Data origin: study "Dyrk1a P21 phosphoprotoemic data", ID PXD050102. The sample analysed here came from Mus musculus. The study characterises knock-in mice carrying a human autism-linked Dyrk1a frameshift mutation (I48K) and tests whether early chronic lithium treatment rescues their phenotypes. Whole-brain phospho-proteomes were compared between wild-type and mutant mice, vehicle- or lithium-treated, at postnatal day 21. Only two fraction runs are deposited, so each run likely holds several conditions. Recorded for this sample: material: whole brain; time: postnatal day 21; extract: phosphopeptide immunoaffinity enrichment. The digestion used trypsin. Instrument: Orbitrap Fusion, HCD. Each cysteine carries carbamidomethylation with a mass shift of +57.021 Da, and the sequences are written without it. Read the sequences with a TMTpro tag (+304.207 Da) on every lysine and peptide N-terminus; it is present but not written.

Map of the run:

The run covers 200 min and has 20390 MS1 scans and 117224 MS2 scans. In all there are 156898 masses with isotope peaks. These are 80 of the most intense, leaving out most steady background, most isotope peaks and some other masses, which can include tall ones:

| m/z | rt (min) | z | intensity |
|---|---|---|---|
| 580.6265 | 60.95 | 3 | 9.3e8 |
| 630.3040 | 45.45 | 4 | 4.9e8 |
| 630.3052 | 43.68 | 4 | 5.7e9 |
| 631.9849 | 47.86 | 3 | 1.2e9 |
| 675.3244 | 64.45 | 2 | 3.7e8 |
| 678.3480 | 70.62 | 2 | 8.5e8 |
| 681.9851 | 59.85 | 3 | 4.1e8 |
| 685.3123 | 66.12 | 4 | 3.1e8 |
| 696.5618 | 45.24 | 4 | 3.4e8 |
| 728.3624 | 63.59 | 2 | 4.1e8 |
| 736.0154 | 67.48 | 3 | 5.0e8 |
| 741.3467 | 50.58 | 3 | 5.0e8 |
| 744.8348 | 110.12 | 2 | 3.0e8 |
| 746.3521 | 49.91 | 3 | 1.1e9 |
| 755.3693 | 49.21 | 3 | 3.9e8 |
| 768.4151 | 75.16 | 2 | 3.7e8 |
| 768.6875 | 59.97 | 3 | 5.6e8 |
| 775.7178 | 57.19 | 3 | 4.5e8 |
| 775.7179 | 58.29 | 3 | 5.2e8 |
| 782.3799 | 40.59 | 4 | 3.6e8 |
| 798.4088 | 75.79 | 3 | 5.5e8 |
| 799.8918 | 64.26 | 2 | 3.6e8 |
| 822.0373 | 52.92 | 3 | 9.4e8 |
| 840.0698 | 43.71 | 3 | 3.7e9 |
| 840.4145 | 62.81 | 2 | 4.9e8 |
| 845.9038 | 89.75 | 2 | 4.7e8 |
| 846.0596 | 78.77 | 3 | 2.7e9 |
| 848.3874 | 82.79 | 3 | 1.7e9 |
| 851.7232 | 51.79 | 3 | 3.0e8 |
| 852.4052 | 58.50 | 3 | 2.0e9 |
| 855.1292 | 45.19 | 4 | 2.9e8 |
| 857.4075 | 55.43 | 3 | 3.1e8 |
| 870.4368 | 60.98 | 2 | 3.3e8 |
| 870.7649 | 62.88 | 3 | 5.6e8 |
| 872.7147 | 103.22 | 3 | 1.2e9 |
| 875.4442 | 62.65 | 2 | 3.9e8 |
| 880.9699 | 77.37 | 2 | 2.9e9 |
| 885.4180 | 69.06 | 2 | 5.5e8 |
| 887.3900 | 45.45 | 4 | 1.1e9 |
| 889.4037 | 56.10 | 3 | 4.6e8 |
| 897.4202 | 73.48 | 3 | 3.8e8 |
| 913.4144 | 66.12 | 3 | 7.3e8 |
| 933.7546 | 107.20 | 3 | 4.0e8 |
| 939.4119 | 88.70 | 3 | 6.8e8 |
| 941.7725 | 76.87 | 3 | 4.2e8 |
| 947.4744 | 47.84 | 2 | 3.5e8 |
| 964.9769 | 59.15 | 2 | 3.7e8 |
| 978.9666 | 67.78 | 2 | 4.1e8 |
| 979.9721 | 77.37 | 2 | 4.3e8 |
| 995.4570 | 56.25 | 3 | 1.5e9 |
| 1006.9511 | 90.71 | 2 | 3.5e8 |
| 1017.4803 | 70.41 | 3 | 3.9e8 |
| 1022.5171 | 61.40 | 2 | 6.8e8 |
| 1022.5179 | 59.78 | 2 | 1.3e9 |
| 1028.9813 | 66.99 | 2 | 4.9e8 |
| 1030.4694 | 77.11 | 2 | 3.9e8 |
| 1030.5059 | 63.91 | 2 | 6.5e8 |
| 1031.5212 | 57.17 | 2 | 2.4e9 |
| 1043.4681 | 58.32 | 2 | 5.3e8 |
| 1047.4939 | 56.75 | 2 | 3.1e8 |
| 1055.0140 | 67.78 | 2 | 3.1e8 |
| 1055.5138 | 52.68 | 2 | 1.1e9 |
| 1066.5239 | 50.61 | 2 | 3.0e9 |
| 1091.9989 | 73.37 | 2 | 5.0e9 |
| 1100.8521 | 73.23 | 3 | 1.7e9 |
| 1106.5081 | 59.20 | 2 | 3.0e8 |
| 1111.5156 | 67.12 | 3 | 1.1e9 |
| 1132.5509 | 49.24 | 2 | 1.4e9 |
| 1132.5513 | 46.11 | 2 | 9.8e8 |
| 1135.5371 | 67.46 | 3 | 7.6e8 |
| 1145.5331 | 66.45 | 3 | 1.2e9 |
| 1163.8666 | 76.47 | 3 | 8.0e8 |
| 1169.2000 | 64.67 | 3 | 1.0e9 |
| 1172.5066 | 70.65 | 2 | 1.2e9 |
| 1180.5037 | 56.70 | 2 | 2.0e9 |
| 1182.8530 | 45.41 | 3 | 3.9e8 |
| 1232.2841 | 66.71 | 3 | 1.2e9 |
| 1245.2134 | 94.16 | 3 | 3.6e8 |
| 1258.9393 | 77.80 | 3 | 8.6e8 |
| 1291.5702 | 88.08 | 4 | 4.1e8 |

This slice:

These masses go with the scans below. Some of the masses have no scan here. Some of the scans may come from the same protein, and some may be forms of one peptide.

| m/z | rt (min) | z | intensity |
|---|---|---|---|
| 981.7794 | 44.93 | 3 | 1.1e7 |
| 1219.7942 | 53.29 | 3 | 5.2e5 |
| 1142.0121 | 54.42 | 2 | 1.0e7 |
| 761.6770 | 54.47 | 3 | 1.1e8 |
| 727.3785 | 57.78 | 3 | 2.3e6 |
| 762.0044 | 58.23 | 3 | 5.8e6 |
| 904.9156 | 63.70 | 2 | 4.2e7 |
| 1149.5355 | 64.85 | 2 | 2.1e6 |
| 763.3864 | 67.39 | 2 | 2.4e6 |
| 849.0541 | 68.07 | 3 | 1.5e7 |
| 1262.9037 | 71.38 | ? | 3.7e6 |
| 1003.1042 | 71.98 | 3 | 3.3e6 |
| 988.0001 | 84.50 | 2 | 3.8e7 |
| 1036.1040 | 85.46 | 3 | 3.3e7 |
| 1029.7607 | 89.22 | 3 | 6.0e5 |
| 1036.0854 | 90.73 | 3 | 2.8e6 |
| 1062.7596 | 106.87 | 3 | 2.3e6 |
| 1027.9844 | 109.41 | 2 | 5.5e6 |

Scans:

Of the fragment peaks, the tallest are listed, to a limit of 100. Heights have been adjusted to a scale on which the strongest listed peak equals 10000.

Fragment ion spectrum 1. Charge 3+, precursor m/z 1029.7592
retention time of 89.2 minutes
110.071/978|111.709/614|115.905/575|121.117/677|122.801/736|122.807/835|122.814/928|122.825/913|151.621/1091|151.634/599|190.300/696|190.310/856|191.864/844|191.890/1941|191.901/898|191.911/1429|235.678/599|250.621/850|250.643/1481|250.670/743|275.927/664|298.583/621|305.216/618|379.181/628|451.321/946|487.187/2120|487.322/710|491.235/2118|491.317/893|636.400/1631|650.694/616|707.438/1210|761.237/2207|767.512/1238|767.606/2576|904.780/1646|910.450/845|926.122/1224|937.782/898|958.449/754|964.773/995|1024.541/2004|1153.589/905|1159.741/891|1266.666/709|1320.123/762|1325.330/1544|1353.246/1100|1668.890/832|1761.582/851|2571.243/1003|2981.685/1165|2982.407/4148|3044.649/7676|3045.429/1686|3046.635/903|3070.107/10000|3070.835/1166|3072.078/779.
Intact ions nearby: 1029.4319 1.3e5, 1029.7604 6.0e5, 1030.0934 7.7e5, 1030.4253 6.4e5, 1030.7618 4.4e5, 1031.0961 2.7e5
Suggested sequence: M[+15.9949]VS[+79.9663]S[+79.9663]EGS[+79.9663]TESEHLEGMEAGQK 15%; or M[+15.9949]VSS[+79.9663]EGS[+79.9663]TES[+79.9663]EHLEGMEAGQK 10%; or M[+15.9949]VS[+79.9663]SEGS[+79.9663]TES[+79.9663]EHLEGMEAGQK 10%; or M[+15.9949]VS[+79.9663]S[+79.9663]EGSTES[+79.9663]EHLEGMEAGQK 10%
Same sequence; the site is what is uncertain.
From: Liprin-alpha-2 (Ppfia2, Q8BSS9), if the peptide is right
Peak identities for the leading candidate: 110.071 -> imm. H; 305.216 -> cleaved tag; 451.321 -> y1; 487.322 -> b2-64; 636.400 -> y3; 707.438 -> y4; 1024.541 -> y7; 1153.589 -> y8; 1266.666 -> y9

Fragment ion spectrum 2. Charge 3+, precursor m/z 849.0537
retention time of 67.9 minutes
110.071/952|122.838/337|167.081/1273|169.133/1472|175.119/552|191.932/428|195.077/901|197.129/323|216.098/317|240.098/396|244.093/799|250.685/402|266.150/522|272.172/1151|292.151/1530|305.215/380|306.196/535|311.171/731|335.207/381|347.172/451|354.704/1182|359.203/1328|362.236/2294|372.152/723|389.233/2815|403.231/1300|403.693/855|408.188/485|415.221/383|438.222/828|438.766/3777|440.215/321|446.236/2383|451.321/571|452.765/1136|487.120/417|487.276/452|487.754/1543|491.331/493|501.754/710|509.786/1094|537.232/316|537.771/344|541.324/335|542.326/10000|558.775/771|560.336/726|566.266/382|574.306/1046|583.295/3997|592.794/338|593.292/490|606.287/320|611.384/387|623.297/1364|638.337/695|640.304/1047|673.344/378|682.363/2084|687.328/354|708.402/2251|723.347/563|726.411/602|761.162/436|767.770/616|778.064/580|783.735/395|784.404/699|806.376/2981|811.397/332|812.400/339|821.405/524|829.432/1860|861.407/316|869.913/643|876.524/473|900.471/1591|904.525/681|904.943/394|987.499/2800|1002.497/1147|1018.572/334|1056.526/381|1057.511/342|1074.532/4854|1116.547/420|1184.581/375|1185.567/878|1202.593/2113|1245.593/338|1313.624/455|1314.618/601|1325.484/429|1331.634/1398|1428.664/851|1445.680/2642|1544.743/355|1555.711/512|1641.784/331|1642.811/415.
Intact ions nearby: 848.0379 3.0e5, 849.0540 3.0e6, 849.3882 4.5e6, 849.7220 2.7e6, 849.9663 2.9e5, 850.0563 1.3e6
Suggested sequence: GPT[+79.9663]PS[+79.9663]PVNEQSSAFVHSSPR 99%
From: Junctional cadherin 5-associated protein (Jcad, Q5DTX6)
Peak identities: 110.071 -> imm. H; 169.133 -> internal PV-28; 175.119 -> y1; 197.129 -> internal PV; 216.098 -> internal QS; 244.093 -> internal NE; 272.172 -> y2; 292.151 -> y5^2; 305.215 -> cleaved tag; 311.171 -> internal PVN; 359.203 -> y3; 362.236 -> b1; 372.152 -> internal NEQ; 415.221 -> y7^2; 440.215 -> internal PVNE; 446.236 -> y4; 537.771 -> y10^2; 542.326 -> b3-98; 566.266 -> y5-17; 583.295 -> y5; 592.794 -> y11-18^2; 593.292 -> y11-17^2; 640.304 -> b3; 682.363 -> y6; 723.347 -> y13^2; 806.376 -> b5-98; 812.400 -> y7-17; 821.405 -> y15^2; 829.432 -> y7; 900.471 -> y8; 987.499 -> y9; 1002.497 -> b7-98; 1056.526 -> y10-18; 1057.511 -> y10-17; 1074.532 -> y10; 1116.547 -> b8-98; 1184.581 -> y11-18; 1185.567 -> y11-17; 1202.593 -> y11; 1245.593 -> b9-98; 1313.624 -> y12-18; 1314.618 -> y12-17; 1331.634 -> y12; 1445.680 -> y13; 1544.743 -> y14; 1641.784 -> y15

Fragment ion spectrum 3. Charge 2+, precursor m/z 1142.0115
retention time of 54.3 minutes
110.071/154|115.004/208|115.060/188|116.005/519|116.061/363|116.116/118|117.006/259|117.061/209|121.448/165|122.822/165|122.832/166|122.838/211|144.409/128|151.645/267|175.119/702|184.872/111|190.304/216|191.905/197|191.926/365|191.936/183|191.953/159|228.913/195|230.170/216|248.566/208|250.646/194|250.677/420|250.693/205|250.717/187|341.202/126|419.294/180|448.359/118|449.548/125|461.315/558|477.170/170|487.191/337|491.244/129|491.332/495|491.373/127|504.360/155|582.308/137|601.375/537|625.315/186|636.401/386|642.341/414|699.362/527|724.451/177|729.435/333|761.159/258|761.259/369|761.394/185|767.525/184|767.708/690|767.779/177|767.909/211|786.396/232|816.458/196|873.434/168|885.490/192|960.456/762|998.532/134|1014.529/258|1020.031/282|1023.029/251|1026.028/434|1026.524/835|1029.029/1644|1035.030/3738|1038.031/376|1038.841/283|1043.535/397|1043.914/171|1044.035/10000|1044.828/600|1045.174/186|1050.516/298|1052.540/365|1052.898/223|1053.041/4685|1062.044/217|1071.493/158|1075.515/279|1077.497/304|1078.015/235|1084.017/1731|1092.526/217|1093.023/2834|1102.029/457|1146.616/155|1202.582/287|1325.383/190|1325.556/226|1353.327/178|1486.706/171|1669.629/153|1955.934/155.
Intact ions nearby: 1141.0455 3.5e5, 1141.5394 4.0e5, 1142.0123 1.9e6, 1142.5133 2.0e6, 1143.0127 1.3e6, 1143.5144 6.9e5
Suggested sequence: RAS[+79.9663]QSS[+79.9663]LESSSGPPCIR 80%; or RAS[+79.9663]QS[+79.9663]SLESSSGPPCIR 10%
Same sequence; the site is what is uncertain.
From: Regulating synaptic membrane exocytosis protein 1 (Rims1, Q99NE5)
Peak identities for the leading candidate: 175.119 -> y1; 461.315 -> b1; 504.360 -> a2; 601.375 -> b3-98; 625.315 -> y5-17; 642.341 -> y5; 699.362 -> b3; 729.435 -> b4-98; 786.396 -> y7; 816.458 -> b5-98; 873.434 -> y8; 960.456 -> y9; 1071.493 -> y10-18; 1093.023 -> prec-98^2; 1202.582 -> y11; 1486.706 -> b11-98

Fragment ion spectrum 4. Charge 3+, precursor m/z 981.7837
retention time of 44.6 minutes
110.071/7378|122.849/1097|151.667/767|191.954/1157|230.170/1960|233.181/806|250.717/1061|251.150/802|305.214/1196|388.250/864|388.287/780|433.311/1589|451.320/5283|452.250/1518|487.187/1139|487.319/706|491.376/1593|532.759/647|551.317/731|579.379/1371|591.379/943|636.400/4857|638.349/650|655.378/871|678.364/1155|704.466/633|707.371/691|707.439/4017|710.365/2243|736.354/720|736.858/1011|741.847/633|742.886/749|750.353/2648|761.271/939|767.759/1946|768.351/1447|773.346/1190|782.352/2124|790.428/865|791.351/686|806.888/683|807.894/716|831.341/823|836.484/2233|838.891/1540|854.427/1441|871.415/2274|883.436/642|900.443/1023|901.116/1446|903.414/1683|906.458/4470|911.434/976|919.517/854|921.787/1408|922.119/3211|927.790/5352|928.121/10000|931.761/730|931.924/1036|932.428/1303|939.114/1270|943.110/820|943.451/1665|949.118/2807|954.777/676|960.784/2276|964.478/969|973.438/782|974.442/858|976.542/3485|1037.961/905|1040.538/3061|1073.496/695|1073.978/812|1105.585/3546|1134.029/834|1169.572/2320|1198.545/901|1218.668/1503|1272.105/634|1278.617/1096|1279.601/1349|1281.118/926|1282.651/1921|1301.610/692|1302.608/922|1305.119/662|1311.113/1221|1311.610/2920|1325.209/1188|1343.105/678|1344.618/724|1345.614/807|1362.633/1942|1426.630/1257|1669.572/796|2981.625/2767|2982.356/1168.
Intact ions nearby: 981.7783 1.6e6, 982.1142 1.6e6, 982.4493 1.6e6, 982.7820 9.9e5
Suggested sequence: M[+15.9949]VSSEGS[+79.9663]TESEHLEGM[+15.9949]EAGQK 35%; or M[+15.9949]VSSEGSTES[+79.9663]EHLEGM[+15.9949]EAGQK 30%; or M[+15.9949]VSSEGST[+79.9663]ESEHLEGM[+15.9949]EAGQK 30%
Same sequence; the site is what is uncertain.
From: Liprin-alpha-2 (Ppfia2, Q8BSS9)
Peak identities for the leading candidate: 110.071 -> imm. H; 305.214 -> cleaved tag; 433.311 -> y1-18; 451.320 -> y1; 452.250 -> b1; 487.319 -> b2-64; 551.317 -> b2; 579.379 -> y2; 636.400 -> y3; 638.349 -> b3; 678.364 -> y10-64^2; 707.371 -> b4-18; 707.439 -> y4; 710.365 -> y10^2; 782.352 -> b12-98^2; 790.428 -> b5-64; 831.341 -> b12^2; 836.484 -> y5; 838.891 -> b13-98^2; 854.427 -> b5; 903.414 -> b14-98^2; 919.517 -> y6-64; 931.924 -> b15-98^2; 932.428 -> b15-98^2 isotope; 949.118 -> prec-98^3; 976.542 -> y7-64; 1040.538 -> y7; 1105.585 -> y8-64; 1169.572 -> y8; 1218.668 -> y9-64; 1426.630 -> b11-98

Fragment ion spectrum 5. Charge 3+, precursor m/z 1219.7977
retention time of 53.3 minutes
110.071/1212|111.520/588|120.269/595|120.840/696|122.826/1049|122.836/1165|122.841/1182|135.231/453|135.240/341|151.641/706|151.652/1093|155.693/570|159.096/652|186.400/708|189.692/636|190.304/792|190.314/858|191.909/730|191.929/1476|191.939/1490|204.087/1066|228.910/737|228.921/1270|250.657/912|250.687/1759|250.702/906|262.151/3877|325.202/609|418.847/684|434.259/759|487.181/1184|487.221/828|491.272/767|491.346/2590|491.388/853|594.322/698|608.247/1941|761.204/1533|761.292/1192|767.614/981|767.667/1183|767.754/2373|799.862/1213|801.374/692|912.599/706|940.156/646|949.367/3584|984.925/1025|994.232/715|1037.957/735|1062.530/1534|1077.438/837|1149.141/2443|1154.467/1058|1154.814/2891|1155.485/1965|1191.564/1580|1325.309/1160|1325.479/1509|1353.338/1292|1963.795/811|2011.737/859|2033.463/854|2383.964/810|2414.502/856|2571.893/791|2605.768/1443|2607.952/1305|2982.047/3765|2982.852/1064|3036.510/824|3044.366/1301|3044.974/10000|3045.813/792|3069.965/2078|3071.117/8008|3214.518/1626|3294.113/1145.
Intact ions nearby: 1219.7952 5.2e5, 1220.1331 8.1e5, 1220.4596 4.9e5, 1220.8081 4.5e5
Suggested sequence: ELQEEEES[+79.9663]HGGSGSEDS[+79.9663]EAEQPEDCADSR 30%; or ELQEEEESHGGS[+79.9663]GSEDS[+79.9663]EAEQPEDCADSR 25%; or ELQEEEES[+79.9663]HGGSGS[+79.9663]EDSEAEQPEDCADSR 15%; or ELQEEEESHGGS[+79.9663]GS[+79.9663]EDSEAEQPEDCADSR 10%
Same sequence; the site is what is uncertain.
From: Junctional cadherin 5-associated protein (Jcad, Q5DTX6), if the peptide is right
Peak identities for the leading candidate: 110.071 -> imm. H; 262.151 -> y2; 434.259 -> b1; 608.247 -> y5; 799.862 -> b12-98^2; 949.367 -> y8; 1062.530 -> b6; 1077.438 -> y9; 1191.564 -> b7

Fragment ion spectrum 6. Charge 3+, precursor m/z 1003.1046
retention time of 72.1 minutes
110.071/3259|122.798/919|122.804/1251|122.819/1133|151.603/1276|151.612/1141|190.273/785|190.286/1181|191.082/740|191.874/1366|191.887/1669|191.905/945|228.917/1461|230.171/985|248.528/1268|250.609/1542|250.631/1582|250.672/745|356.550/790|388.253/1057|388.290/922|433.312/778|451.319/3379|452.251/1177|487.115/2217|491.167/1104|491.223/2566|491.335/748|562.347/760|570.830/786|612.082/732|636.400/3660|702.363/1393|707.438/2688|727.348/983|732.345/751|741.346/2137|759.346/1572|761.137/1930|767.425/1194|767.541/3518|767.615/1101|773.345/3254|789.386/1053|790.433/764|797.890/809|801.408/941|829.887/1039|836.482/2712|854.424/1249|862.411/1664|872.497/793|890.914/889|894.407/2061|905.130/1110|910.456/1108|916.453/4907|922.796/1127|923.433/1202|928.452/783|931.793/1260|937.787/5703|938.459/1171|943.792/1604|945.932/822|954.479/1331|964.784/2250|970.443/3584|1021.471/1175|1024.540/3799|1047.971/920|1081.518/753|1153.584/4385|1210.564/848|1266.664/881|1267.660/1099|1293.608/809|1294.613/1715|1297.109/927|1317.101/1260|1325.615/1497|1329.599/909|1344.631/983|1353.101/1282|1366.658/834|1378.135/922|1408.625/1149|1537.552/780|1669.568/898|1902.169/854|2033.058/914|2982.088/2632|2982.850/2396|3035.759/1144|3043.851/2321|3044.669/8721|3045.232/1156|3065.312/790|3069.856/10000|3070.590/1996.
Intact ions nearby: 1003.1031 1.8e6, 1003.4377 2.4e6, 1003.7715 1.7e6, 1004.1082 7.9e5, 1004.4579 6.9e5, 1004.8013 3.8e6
Suggested sequence: M[+15.9949]VSSEGS[+79.9663]TES[+79.9663]EHLEGMEAGQK 75%; or M[+15.9949]VSSEGST[+79.9663]ES[+79.9663]EHLEGMEAGQK 15%
Same sequence; the site is what is uncertain.
From: Liprin-alpha-2 (Ppfia2, Q8BSS9)
Peak identities for the leading candidate: 110.071 -> imm. H; 433.312 -> y1-18; 451.319 -> y1; 452.251 -> b1; 562.347 -> y2-17; 636.400 -> y3; 702.363 -> y10^2; 707.438 -> y4; 801.408 -> y12-98^2; 836.482 -> y5; 854.424 -> b5; 916.453 -> y14-98^2; 970.443 -> prec-98^3; 1024.540 -> y7; 1081.518 -> b8-98; 1153.584 -> y8; 1210.564 -> b9-98; 1266.664 -> y9; 1267.660 -> y9 isotope

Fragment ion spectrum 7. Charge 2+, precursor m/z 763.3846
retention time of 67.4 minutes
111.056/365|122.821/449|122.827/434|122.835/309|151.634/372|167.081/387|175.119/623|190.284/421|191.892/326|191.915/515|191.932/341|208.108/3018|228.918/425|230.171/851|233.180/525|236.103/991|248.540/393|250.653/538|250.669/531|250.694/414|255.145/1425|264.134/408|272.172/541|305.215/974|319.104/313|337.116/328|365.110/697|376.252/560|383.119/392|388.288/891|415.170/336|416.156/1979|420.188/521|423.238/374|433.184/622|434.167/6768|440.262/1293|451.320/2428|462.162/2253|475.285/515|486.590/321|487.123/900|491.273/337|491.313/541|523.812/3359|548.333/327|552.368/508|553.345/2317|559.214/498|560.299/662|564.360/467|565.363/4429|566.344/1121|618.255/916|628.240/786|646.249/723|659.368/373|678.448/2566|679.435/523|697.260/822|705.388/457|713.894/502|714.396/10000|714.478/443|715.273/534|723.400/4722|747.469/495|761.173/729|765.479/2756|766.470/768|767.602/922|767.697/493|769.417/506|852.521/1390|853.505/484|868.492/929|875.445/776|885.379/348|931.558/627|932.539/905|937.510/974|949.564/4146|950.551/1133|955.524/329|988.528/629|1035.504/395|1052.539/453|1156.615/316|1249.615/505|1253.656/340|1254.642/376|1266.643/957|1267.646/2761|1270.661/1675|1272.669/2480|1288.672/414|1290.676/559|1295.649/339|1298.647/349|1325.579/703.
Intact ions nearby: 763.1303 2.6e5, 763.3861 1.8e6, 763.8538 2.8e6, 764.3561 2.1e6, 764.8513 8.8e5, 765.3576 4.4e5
Suggested sequence: ADS[+79.9663]VSELPAPR 99%
From: Choline O-acetyltransferase (Chat, Q8BQV2)
Peak identities: 175.119 -> y1; 255.145 -> y2-17; 272.172 -> y2; 305.215 -> cleaved tag; 376.252 -> b1; 423.238 -> y4-17; 440.262 -> y4; 491.273 -> b2; 553.345 -> y5; 560.299 -> b3-98; 659.368 -> b4-98; 714.396 -> prec-98^2; 769.417 -> y7; 868.492 -> y8; 875.445 -> b6-98; 937.510 -> y9-98; 988.528 -> b7-98; 1052.539 -> y10-98; 1156.615 -> b9-98

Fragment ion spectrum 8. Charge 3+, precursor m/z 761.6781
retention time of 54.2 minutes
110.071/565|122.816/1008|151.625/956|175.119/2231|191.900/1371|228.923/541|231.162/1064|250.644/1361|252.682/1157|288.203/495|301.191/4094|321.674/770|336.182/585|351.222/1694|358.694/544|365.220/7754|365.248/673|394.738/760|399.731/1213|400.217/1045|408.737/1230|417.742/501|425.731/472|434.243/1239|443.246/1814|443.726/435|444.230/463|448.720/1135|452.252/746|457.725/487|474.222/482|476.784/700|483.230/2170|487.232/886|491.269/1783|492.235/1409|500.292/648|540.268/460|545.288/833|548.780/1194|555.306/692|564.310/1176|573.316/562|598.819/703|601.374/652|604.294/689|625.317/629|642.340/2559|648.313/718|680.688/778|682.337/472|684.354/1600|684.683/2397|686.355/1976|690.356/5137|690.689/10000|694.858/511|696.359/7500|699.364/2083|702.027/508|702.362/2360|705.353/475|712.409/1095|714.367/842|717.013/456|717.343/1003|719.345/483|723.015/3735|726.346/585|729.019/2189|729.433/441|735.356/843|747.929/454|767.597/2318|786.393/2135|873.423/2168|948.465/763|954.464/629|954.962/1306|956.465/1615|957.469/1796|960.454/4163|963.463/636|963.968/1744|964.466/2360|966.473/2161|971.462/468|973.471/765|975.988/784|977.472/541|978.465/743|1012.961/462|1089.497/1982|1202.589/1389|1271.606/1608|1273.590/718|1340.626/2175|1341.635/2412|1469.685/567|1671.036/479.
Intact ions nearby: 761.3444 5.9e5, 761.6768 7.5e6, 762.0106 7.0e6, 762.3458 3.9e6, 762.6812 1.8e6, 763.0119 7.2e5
Suggested sequence: RAS[+79.9663]QSS[+79.9663]LESSSGPPCIR 98%
From: Regulating synaptic membrane exocytosis protein 1 (Rims1, Q99NE5)
Peak identities: 175.119 -> y1; 231.162 -> b1^2; 288.203 -> y2; 301.191 -> b3-98^2; 321.674 -> y5^2; 365.220 -> b4-98^2; 408.737 -> b5-98^2; 448.720 -> b5-18^2; 457.725 -> b5^2; 492.235 -> b6-98^2; 545.288 -> y4; 548.780 -> b7-98^2; 601.374 -> b3-98; 625.317 -> y5-17; 642.340 -> y5; 729.019 -> prec-98^3; 729.433 -> b4-98; 786.393 -> y7; 873.423 -> y8; 960.454 -> y9; 1089.497 -> y10; 1202.589 -> y11; 1271.606 -> y12-98

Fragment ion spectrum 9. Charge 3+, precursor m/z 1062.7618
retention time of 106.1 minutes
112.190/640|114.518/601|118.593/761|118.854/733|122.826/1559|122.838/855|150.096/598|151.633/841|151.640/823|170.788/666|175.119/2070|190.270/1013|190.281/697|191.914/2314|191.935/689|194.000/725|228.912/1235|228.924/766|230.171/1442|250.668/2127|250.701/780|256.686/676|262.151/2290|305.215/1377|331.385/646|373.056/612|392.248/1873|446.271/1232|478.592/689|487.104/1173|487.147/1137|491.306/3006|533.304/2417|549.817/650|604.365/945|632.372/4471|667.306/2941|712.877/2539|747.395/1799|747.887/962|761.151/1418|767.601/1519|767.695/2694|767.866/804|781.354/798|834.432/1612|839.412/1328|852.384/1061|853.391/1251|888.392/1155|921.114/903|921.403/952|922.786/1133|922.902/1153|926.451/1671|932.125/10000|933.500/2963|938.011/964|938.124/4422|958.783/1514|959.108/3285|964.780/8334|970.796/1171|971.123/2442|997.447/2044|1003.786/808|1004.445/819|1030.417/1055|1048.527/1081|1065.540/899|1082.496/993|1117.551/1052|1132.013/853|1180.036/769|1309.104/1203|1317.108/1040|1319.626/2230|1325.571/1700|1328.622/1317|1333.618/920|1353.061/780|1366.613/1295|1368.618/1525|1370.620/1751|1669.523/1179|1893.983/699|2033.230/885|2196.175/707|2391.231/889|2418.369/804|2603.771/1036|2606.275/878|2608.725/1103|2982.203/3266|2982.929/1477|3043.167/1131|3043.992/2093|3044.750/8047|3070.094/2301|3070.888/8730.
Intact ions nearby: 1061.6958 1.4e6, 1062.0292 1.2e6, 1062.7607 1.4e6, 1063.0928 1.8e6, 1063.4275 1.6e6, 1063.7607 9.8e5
Suggested sequence: SCDNAS[+79.9663]AKS[+79.9663]S[+79.9663]DS[+79.9663]DVSDVSAISR 98%
From: Regulating synaptic membrane exocytosis protein 1 (Rims1, Q99NE5)
Peak identities: 175.119 -> y1; 262.151 -> y2; 305.215 -> cleaved tag; 392.248 -> b1; 446.271 -> y4; 533.304 -> y5; 632.372 -> y6; 667.306 -> b3; 712.877 -> b8-98^2; 747.395 -> y7; 781.354 -> b4; 834.432 -> y8; 852.384 -> b5; 921.403 -> b6-98; 933.500 -> y9; 1048.527 -> y10; 1117.551 -> y11-98

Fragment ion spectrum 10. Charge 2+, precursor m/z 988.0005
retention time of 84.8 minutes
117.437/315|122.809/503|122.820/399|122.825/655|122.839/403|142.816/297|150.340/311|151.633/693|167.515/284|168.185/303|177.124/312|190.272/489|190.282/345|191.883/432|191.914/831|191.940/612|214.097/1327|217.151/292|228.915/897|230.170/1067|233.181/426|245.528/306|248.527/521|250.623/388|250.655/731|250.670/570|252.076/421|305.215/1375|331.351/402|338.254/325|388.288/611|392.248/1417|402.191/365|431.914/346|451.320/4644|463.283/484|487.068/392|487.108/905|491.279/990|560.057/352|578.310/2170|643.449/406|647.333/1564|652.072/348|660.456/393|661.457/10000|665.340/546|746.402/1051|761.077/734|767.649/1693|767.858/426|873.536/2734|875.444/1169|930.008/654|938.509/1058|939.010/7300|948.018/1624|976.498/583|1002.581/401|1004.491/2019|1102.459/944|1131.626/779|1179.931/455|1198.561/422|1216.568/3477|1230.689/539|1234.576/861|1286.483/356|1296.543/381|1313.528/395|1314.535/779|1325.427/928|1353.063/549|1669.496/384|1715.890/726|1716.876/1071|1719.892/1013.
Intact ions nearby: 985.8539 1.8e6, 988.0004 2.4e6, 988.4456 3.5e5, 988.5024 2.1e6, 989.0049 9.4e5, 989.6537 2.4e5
Suggested sequence: SADS[+79.9663]VEEPDPLK 99%
From: Junctional cadherin 5-associated protein (Jcad, Q5DTX6)
Peak identities: 305.215 -> cleaved tag; 392.248 -> b1; 451.320 -> y1; 463.283 -> b2; 578.310 -> b3; 643.449 -> y3-18; 647.333 -> b4-98; 661.457 -> y3; 746.402 -> b5-98; 873.536 -> y5; 875.444 -> b6-98; 939.010 -> prec-98^2; 1002.581 -> y6; 1004.491 -> b7-98; 1102.459 -> b7; 1131.626 -> y7; 1216.568 -> b9-98; 1230.689 -> y8; 1296.543 -> b9-18; 1314.535 -> b9

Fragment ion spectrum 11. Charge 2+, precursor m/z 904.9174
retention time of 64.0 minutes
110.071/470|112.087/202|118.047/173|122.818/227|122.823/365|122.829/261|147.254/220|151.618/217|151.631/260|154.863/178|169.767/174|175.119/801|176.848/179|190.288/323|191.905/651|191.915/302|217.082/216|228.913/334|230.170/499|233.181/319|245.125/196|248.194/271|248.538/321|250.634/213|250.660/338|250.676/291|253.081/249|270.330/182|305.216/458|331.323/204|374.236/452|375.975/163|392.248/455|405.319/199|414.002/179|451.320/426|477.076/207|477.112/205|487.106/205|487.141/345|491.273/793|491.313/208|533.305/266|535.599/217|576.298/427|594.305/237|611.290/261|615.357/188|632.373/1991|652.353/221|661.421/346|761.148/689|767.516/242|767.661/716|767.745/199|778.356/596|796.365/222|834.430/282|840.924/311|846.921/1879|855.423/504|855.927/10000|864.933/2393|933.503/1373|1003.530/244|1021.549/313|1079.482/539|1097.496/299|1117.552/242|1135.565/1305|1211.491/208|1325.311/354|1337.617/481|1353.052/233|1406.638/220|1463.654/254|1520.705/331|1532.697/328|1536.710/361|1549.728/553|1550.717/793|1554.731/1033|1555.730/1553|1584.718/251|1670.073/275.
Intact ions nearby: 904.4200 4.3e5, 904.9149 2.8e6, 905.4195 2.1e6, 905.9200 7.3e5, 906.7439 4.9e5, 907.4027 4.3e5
Against scan 9, this peptide measures about 1377.44 Da lighter. Shared peaks include scan 9's y1, y5, y6, y8 and y9.
Suggested sequence: S[+79.9663]SDSDVSDVSAISR 80%; or SS[+79.9663]DSDVSDVSAISR 15%; or SSDS[+79.9663]DVSDVSAISR 5%
Same sequence; the site is what is uncertain.
From: Regulating synaptic membrane exocytosis protein 1 (Rims1, Q99NE5)
Peak identities for the leading candidate: 112.087 -> imm. R-17; 175.119 -> y1; 245.125 -> y2-17; 305.216 -> cleaved tag; 533.305 -> y5; 576.298 -> b3-98; 632.373 -> y6; 778.356 -> b5-98; 834.430 -> y8; 855.927 -> prec-98^2; 933.503 -> y9; 1079.482 -> b8-98; 1117.552 -> y11-18; 1135.565 -> y11; 1337.617 -> y13

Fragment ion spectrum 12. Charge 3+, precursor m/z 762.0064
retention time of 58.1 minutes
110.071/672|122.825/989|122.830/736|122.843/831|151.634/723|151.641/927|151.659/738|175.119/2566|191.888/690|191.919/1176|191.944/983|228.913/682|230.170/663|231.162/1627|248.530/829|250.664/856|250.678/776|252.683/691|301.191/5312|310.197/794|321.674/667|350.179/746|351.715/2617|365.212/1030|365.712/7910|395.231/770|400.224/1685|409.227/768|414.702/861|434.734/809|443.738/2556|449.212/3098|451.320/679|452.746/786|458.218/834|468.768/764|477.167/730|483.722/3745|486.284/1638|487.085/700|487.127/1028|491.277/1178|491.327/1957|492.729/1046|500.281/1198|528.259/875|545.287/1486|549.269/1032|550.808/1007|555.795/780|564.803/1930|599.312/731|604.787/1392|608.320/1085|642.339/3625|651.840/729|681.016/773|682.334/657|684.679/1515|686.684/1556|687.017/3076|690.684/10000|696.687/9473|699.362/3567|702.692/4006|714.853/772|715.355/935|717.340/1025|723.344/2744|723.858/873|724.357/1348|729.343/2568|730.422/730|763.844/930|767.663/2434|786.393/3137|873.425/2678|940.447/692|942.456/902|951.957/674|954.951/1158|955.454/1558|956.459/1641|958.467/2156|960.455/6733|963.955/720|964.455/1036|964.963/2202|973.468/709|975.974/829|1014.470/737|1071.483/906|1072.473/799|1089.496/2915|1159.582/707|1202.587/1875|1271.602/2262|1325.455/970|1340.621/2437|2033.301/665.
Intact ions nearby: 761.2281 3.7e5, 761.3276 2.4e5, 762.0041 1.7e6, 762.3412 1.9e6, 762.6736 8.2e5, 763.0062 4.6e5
Against scan 8, the neutral mass is about 0.98 Da heavier. Shared peaks include that scan's y4, y5, y5^2, y7, y8, y9, y10 and y11.
Suggested sequence: RAS[+79.9663]Q[+0.9840]S[+79.9663]SLESSSGPPCIR 90%
From: Regulating synaptic membrane exocytosis protein 1 (Rims1, Q99NE5)
Peak identities: 175.119 -> y1; 231.162 -> b1^2; 301.191 -> b3-98^2; 321.674 -> y5^2; 350.179 -> b3^2; 365.712 -> b4-98^2; 414.702 -> b4^2; 449.212 -> b5-98^2; 492.729 -> b6-98^2; 528.259 -> y4-17; 545.287 -> y4; 549.269 -> b7-98^2; 642.339 -> y5; 729.343 -> prec-98^3; 730.422 -> b4-98; 786.393 -> y7; 873.425 -> y8; 942.456 -> y9-18; 960.455 -> y9; 1071.483 -> y10-18; 1072.473 -> y10-17; 1089.496 -> y10; 1202.587 -> y11; 1271.602 -> y12-18

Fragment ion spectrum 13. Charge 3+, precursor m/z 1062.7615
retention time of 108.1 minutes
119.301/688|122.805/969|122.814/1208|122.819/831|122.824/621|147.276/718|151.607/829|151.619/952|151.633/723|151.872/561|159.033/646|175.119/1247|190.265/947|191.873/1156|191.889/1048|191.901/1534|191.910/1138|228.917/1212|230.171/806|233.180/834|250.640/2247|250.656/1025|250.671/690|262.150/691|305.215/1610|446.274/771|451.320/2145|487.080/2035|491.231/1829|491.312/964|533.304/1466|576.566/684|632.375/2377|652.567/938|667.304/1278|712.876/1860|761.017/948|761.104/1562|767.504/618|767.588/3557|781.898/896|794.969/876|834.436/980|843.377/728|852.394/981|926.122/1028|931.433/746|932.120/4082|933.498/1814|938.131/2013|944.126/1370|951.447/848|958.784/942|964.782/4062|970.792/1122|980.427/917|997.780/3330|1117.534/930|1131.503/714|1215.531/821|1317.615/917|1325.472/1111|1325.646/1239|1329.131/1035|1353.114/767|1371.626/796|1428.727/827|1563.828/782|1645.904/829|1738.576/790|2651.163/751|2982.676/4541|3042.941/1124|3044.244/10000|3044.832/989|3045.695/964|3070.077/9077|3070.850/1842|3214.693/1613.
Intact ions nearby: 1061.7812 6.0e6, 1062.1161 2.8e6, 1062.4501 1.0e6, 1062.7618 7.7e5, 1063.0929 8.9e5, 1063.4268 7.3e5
Same precursor as scan 9, but 2 min later. Shared peaks include scan 9's b5, y1, y2, y4, y5, y6, y8 and y9.
Suggested sequence: SCDNAS[+79.9663]AKS[+79.9663]S[+79.9663]DS[+79.9663]DVSDVSAISR 90%
From: Regulating synaptic membrane exocytosis protein 1 (Rims1, Q99NE5)
Peak identities: 175.119 -> y1; 262.150 -> y2; 305.215 -> cleaved tag; 446.274 -> y4; 533.304 -> y5; 632.375 -> y6; 667.304 -> b3; 712.876 -> b8-98^2; 834.436 -> y8; 852.394 -> b5; 933.498 -> y9; 1117.534 -> y11-98; 1215.531 -> y11

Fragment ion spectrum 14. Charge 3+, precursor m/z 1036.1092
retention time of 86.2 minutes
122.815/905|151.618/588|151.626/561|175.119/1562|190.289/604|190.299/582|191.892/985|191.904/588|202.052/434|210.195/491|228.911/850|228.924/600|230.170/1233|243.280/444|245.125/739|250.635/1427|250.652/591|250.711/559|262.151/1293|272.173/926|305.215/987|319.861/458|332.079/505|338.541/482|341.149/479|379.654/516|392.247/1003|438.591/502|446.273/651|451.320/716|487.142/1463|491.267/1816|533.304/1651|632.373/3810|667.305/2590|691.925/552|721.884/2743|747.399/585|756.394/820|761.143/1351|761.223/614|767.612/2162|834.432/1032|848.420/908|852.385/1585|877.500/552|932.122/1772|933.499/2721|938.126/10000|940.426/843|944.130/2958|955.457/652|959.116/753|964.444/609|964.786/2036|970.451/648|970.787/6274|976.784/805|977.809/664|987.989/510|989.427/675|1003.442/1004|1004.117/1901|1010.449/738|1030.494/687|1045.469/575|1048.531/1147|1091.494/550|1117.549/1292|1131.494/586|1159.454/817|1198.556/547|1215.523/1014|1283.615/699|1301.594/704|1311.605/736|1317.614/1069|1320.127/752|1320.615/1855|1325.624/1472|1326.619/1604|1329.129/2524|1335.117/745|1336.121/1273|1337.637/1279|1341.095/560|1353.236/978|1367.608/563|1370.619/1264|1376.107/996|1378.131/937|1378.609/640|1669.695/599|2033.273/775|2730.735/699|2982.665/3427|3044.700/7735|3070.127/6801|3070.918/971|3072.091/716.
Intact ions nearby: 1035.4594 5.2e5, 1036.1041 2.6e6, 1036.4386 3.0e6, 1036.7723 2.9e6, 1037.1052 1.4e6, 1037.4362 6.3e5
Relative to scan 13, this peptide measures about 79.96 Da lighter. The peaks in common include that scan's y1, y2, y4, y5, y6, y8, y9 and y11.
Suggested sequence: SCDNASAKS[+79.9663]S[+79.9663]DS[+79.9663]DVSDVSAISR 95%
From: Regulating synaptic membrane exocytosis protein 1 (Rims1, Q99NE5)
Peak identities: 175.119 -> y1; 245.125 -> y2-17; 262.151 -> y2; 305.215 -> cleaved tag; 392.247 -> b1; 446.273 -> y4; 533.304 -> y5; 632.373 -> y6; 667.305 -> b3; 721.884 -> b8^2; 747.399 -> y7; 756.394 -> b9-98^2; 834.432 -> y8; 852.385 -> b5; 933.499 -> y9; 1003.442 -> prec-98^3; 1010.449 -> b7; 1048.531 -> y10; 1117.549 -> y11-98; 1215.523 -> y11

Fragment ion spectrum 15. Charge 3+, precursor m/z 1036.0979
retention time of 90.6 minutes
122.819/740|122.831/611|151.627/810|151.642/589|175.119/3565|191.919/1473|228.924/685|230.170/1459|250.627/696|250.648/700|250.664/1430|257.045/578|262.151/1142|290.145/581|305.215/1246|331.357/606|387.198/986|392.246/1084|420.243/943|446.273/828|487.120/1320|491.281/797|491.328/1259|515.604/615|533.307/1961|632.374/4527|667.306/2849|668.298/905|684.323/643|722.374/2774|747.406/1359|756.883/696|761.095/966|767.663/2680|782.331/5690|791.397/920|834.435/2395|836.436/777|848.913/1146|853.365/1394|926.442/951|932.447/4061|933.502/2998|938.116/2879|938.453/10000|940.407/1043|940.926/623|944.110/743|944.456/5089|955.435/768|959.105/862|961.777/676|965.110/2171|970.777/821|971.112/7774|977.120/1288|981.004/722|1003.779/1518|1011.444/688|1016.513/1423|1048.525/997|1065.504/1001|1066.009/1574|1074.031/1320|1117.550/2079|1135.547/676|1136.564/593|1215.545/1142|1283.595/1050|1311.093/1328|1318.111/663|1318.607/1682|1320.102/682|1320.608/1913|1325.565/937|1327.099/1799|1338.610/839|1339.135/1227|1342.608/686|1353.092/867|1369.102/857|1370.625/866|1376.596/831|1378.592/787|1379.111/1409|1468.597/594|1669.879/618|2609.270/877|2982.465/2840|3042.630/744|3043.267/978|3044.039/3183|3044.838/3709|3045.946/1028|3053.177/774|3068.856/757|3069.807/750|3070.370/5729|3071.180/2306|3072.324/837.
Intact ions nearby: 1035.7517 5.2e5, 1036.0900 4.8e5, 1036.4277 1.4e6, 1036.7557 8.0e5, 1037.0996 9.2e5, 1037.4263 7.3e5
Suggested sequence: SCDNAS[+79.9663]AKSS[+79.9663]DS[+79.9663]DVSDVSAISR 45%; or SCDNAS[+79.9663]AKS[+79.9663]SDS[+79.9663]DVSDVSAISR 30%; or SCDNAS[+79.9663]AKS[+79.9663]S[+79.9663]DSDVSDVSAISR 10%; or SCDNASAKS[+79.9663]S[+79.9663]DS[+79.9663]DVSDVSAISR 10%
Same sequence; the site is what is uncertain.
From: Regulating synaptic membrane exocytosis protein 1 (Rims1, Q99NE5)
Peak identities for the leading candidate: 175.119 -> y1; 262.151 -> y2; 305.215 -> cleaved tag; 392.246 -> b1; 446.273 -> y4; 533.307 -> y5; 632.374 -> y6; 667.306 -> b3; 747.406 -> y7; 834.435 -> y8; 933.502 -> y9; 1048.525 -> y10; 1117.550 -> y11-98; 1215.545 -> y11

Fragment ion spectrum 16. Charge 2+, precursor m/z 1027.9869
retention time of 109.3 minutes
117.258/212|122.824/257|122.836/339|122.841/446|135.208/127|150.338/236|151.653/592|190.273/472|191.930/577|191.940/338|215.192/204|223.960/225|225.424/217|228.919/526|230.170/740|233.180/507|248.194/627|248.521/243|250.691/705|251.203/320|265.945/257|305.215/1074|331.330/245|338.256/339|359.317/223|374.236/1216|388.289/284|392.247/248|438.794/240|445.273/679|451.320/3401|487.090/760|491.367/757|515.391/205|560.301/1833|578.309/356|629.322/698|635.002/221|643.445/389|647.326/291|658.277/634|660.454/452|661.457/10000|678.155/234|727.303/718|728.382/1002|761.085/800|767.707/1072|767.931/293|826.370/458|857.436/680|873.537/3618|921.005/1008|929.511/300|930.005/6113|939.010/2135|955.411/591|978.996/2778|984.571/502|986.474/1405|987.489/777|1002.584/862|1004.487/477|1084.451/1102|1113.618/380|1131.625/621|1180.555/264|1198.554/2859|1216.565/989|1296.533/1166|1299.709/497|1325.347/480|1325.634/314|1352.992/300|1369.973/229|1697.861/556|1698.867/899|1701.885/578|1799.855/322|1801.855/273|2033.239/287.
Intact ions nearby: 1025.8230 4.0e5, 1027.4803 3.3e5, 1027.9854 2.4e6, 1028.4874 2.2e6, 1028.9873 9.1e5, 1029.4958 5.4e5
Against scan 10, this peptide measures about 79.97 Da heavier. The peaks in common include that scan's y1, y3, y5, y6 and y7. Moved by the same mass: that scan's b3 to 658.277.
Suggested sequence: S[+79.9663]ADS[+79.9663]VEEPDPLK 99%
From: Junctional cadherin 5-associated protein (Jcad, Q5DTX6)
Peak identities: 305.215 -> cleaved tag; 445.273 -> b2-98; 451.320 -> y1; 560.301 -> b3-98; 643.445 -> y3-18; 658.277 -> b3; 661.457 -> y3; 727.303 -> b4-98; 826.370 -> b5-98; 873.537 -> y5; 955.411 -> b6-98; 978.996 -> prec-98^2; 984.571 -> y6-18; 1002.584 -> y6; 1084.451 -> b7-98; 1113.618 -> y7-18; 1131.625 -> y7; 1296.533 -> b9-98; 1299.709 -> y9-98

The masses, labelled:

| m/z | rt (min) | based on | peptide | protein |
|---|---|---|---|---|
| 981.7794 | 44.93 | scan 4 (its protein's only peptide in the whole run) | M[+15.9949]VSSEGS[+79.9663]TESEHLEGM[+15.9949]EAGQK (site uncertain) | Ppfia2 (rests on one peptide) |
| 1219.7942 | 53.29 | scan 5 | ELQEEEES[+79.9663]HGGSGSEDS[+79.9663]EAEQPEDCADSR (only a guess) | Jcad, if the peptide is right |
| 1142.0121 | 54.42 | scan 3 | RAS[+79.9663]QSS[+79.9663]LESSSGPPCIR (site uncertain) | Rims1 |
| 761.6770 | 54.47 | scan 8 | RAS[+79.9663]QSS[+79.9663]LESSSGPPCIR | Rims1 |
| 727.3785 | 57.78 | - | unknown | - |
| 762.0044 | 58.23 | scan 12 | RAS[+79.9663]Q[+0.9840]S[+79.9663]SLESSSGPPCIR | Rims1 |
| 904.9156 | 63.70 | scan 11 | S[+79.9663]SDSDVSDVSAISR (site uncertain) | Rims1 |
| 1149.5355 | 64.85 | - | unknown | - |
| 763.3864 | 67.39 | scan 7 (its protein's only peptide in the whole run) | ADS[+79.9663]VSELPAPR | Chat (rests on one peptide) |
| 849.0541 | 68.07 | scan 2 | GPT[+79.9663]PS[+79.9663]PVNEQSSAFVHSSPR | Jcad |
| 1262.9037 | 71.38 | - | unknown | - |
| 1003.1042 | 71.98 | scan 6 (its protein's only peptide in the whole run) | M[+15.9949]VSSEGS[+79.9663]TES[+79.9663]EHLEGMEAGQK (site uncertain) | Ppfia2 (rests on one peptide) |
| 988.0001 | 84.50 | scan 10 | SADS[+79.9663]VEEPDPLK | Jcad |
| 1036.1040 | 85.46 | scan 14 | SCDNASAKS[+79.9663]S[+79.9663]DS[+79.9663]DVSDVSAISR | Rims1 |
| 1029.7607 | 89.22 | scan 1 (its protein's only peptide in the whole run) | M[+15.9949]VS[+79.9663]S[+79.9663]EGS[+79.9663]TESEHLEGMEAGQK (only a guess) | Ppfia2, if the peptide is right (rests on one peptide) |
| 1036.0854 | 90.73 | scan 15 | SCDNAS[+79.9663]AKSS[+79.9663]DS[+79.9663]DVSDVSAISR (site uncertain) | Rims1 |
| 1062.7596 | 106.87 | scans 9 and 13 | SCDNAS[+79.9663]AKS[+79.9663]S[+79.9663]DS[+79.9663]DVSDVSAISR | Rims1 |
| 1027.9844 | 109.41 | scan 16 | S[+79.9663]ADS[+79.9663]VEEPDPLK | Jcad |

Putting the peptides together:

- Scans 2, 10 and 16: 2 peptides of Junctional cadherin 5-associated protein (Jcad, Q5DTX6). These scans cover residues 482-501 and 1245-1256 of its 1320 residues. Scan 5 may belong here too.
- Scans 3, 8, 9, 11, 12, 13, 14 and 15: 3 peptides of Regulating synaptic membrane exocytosis protein 1 (Rims1, Q99NE5). These scans cover residues 1102-1123 and 1446-1462 of its 1463 residues.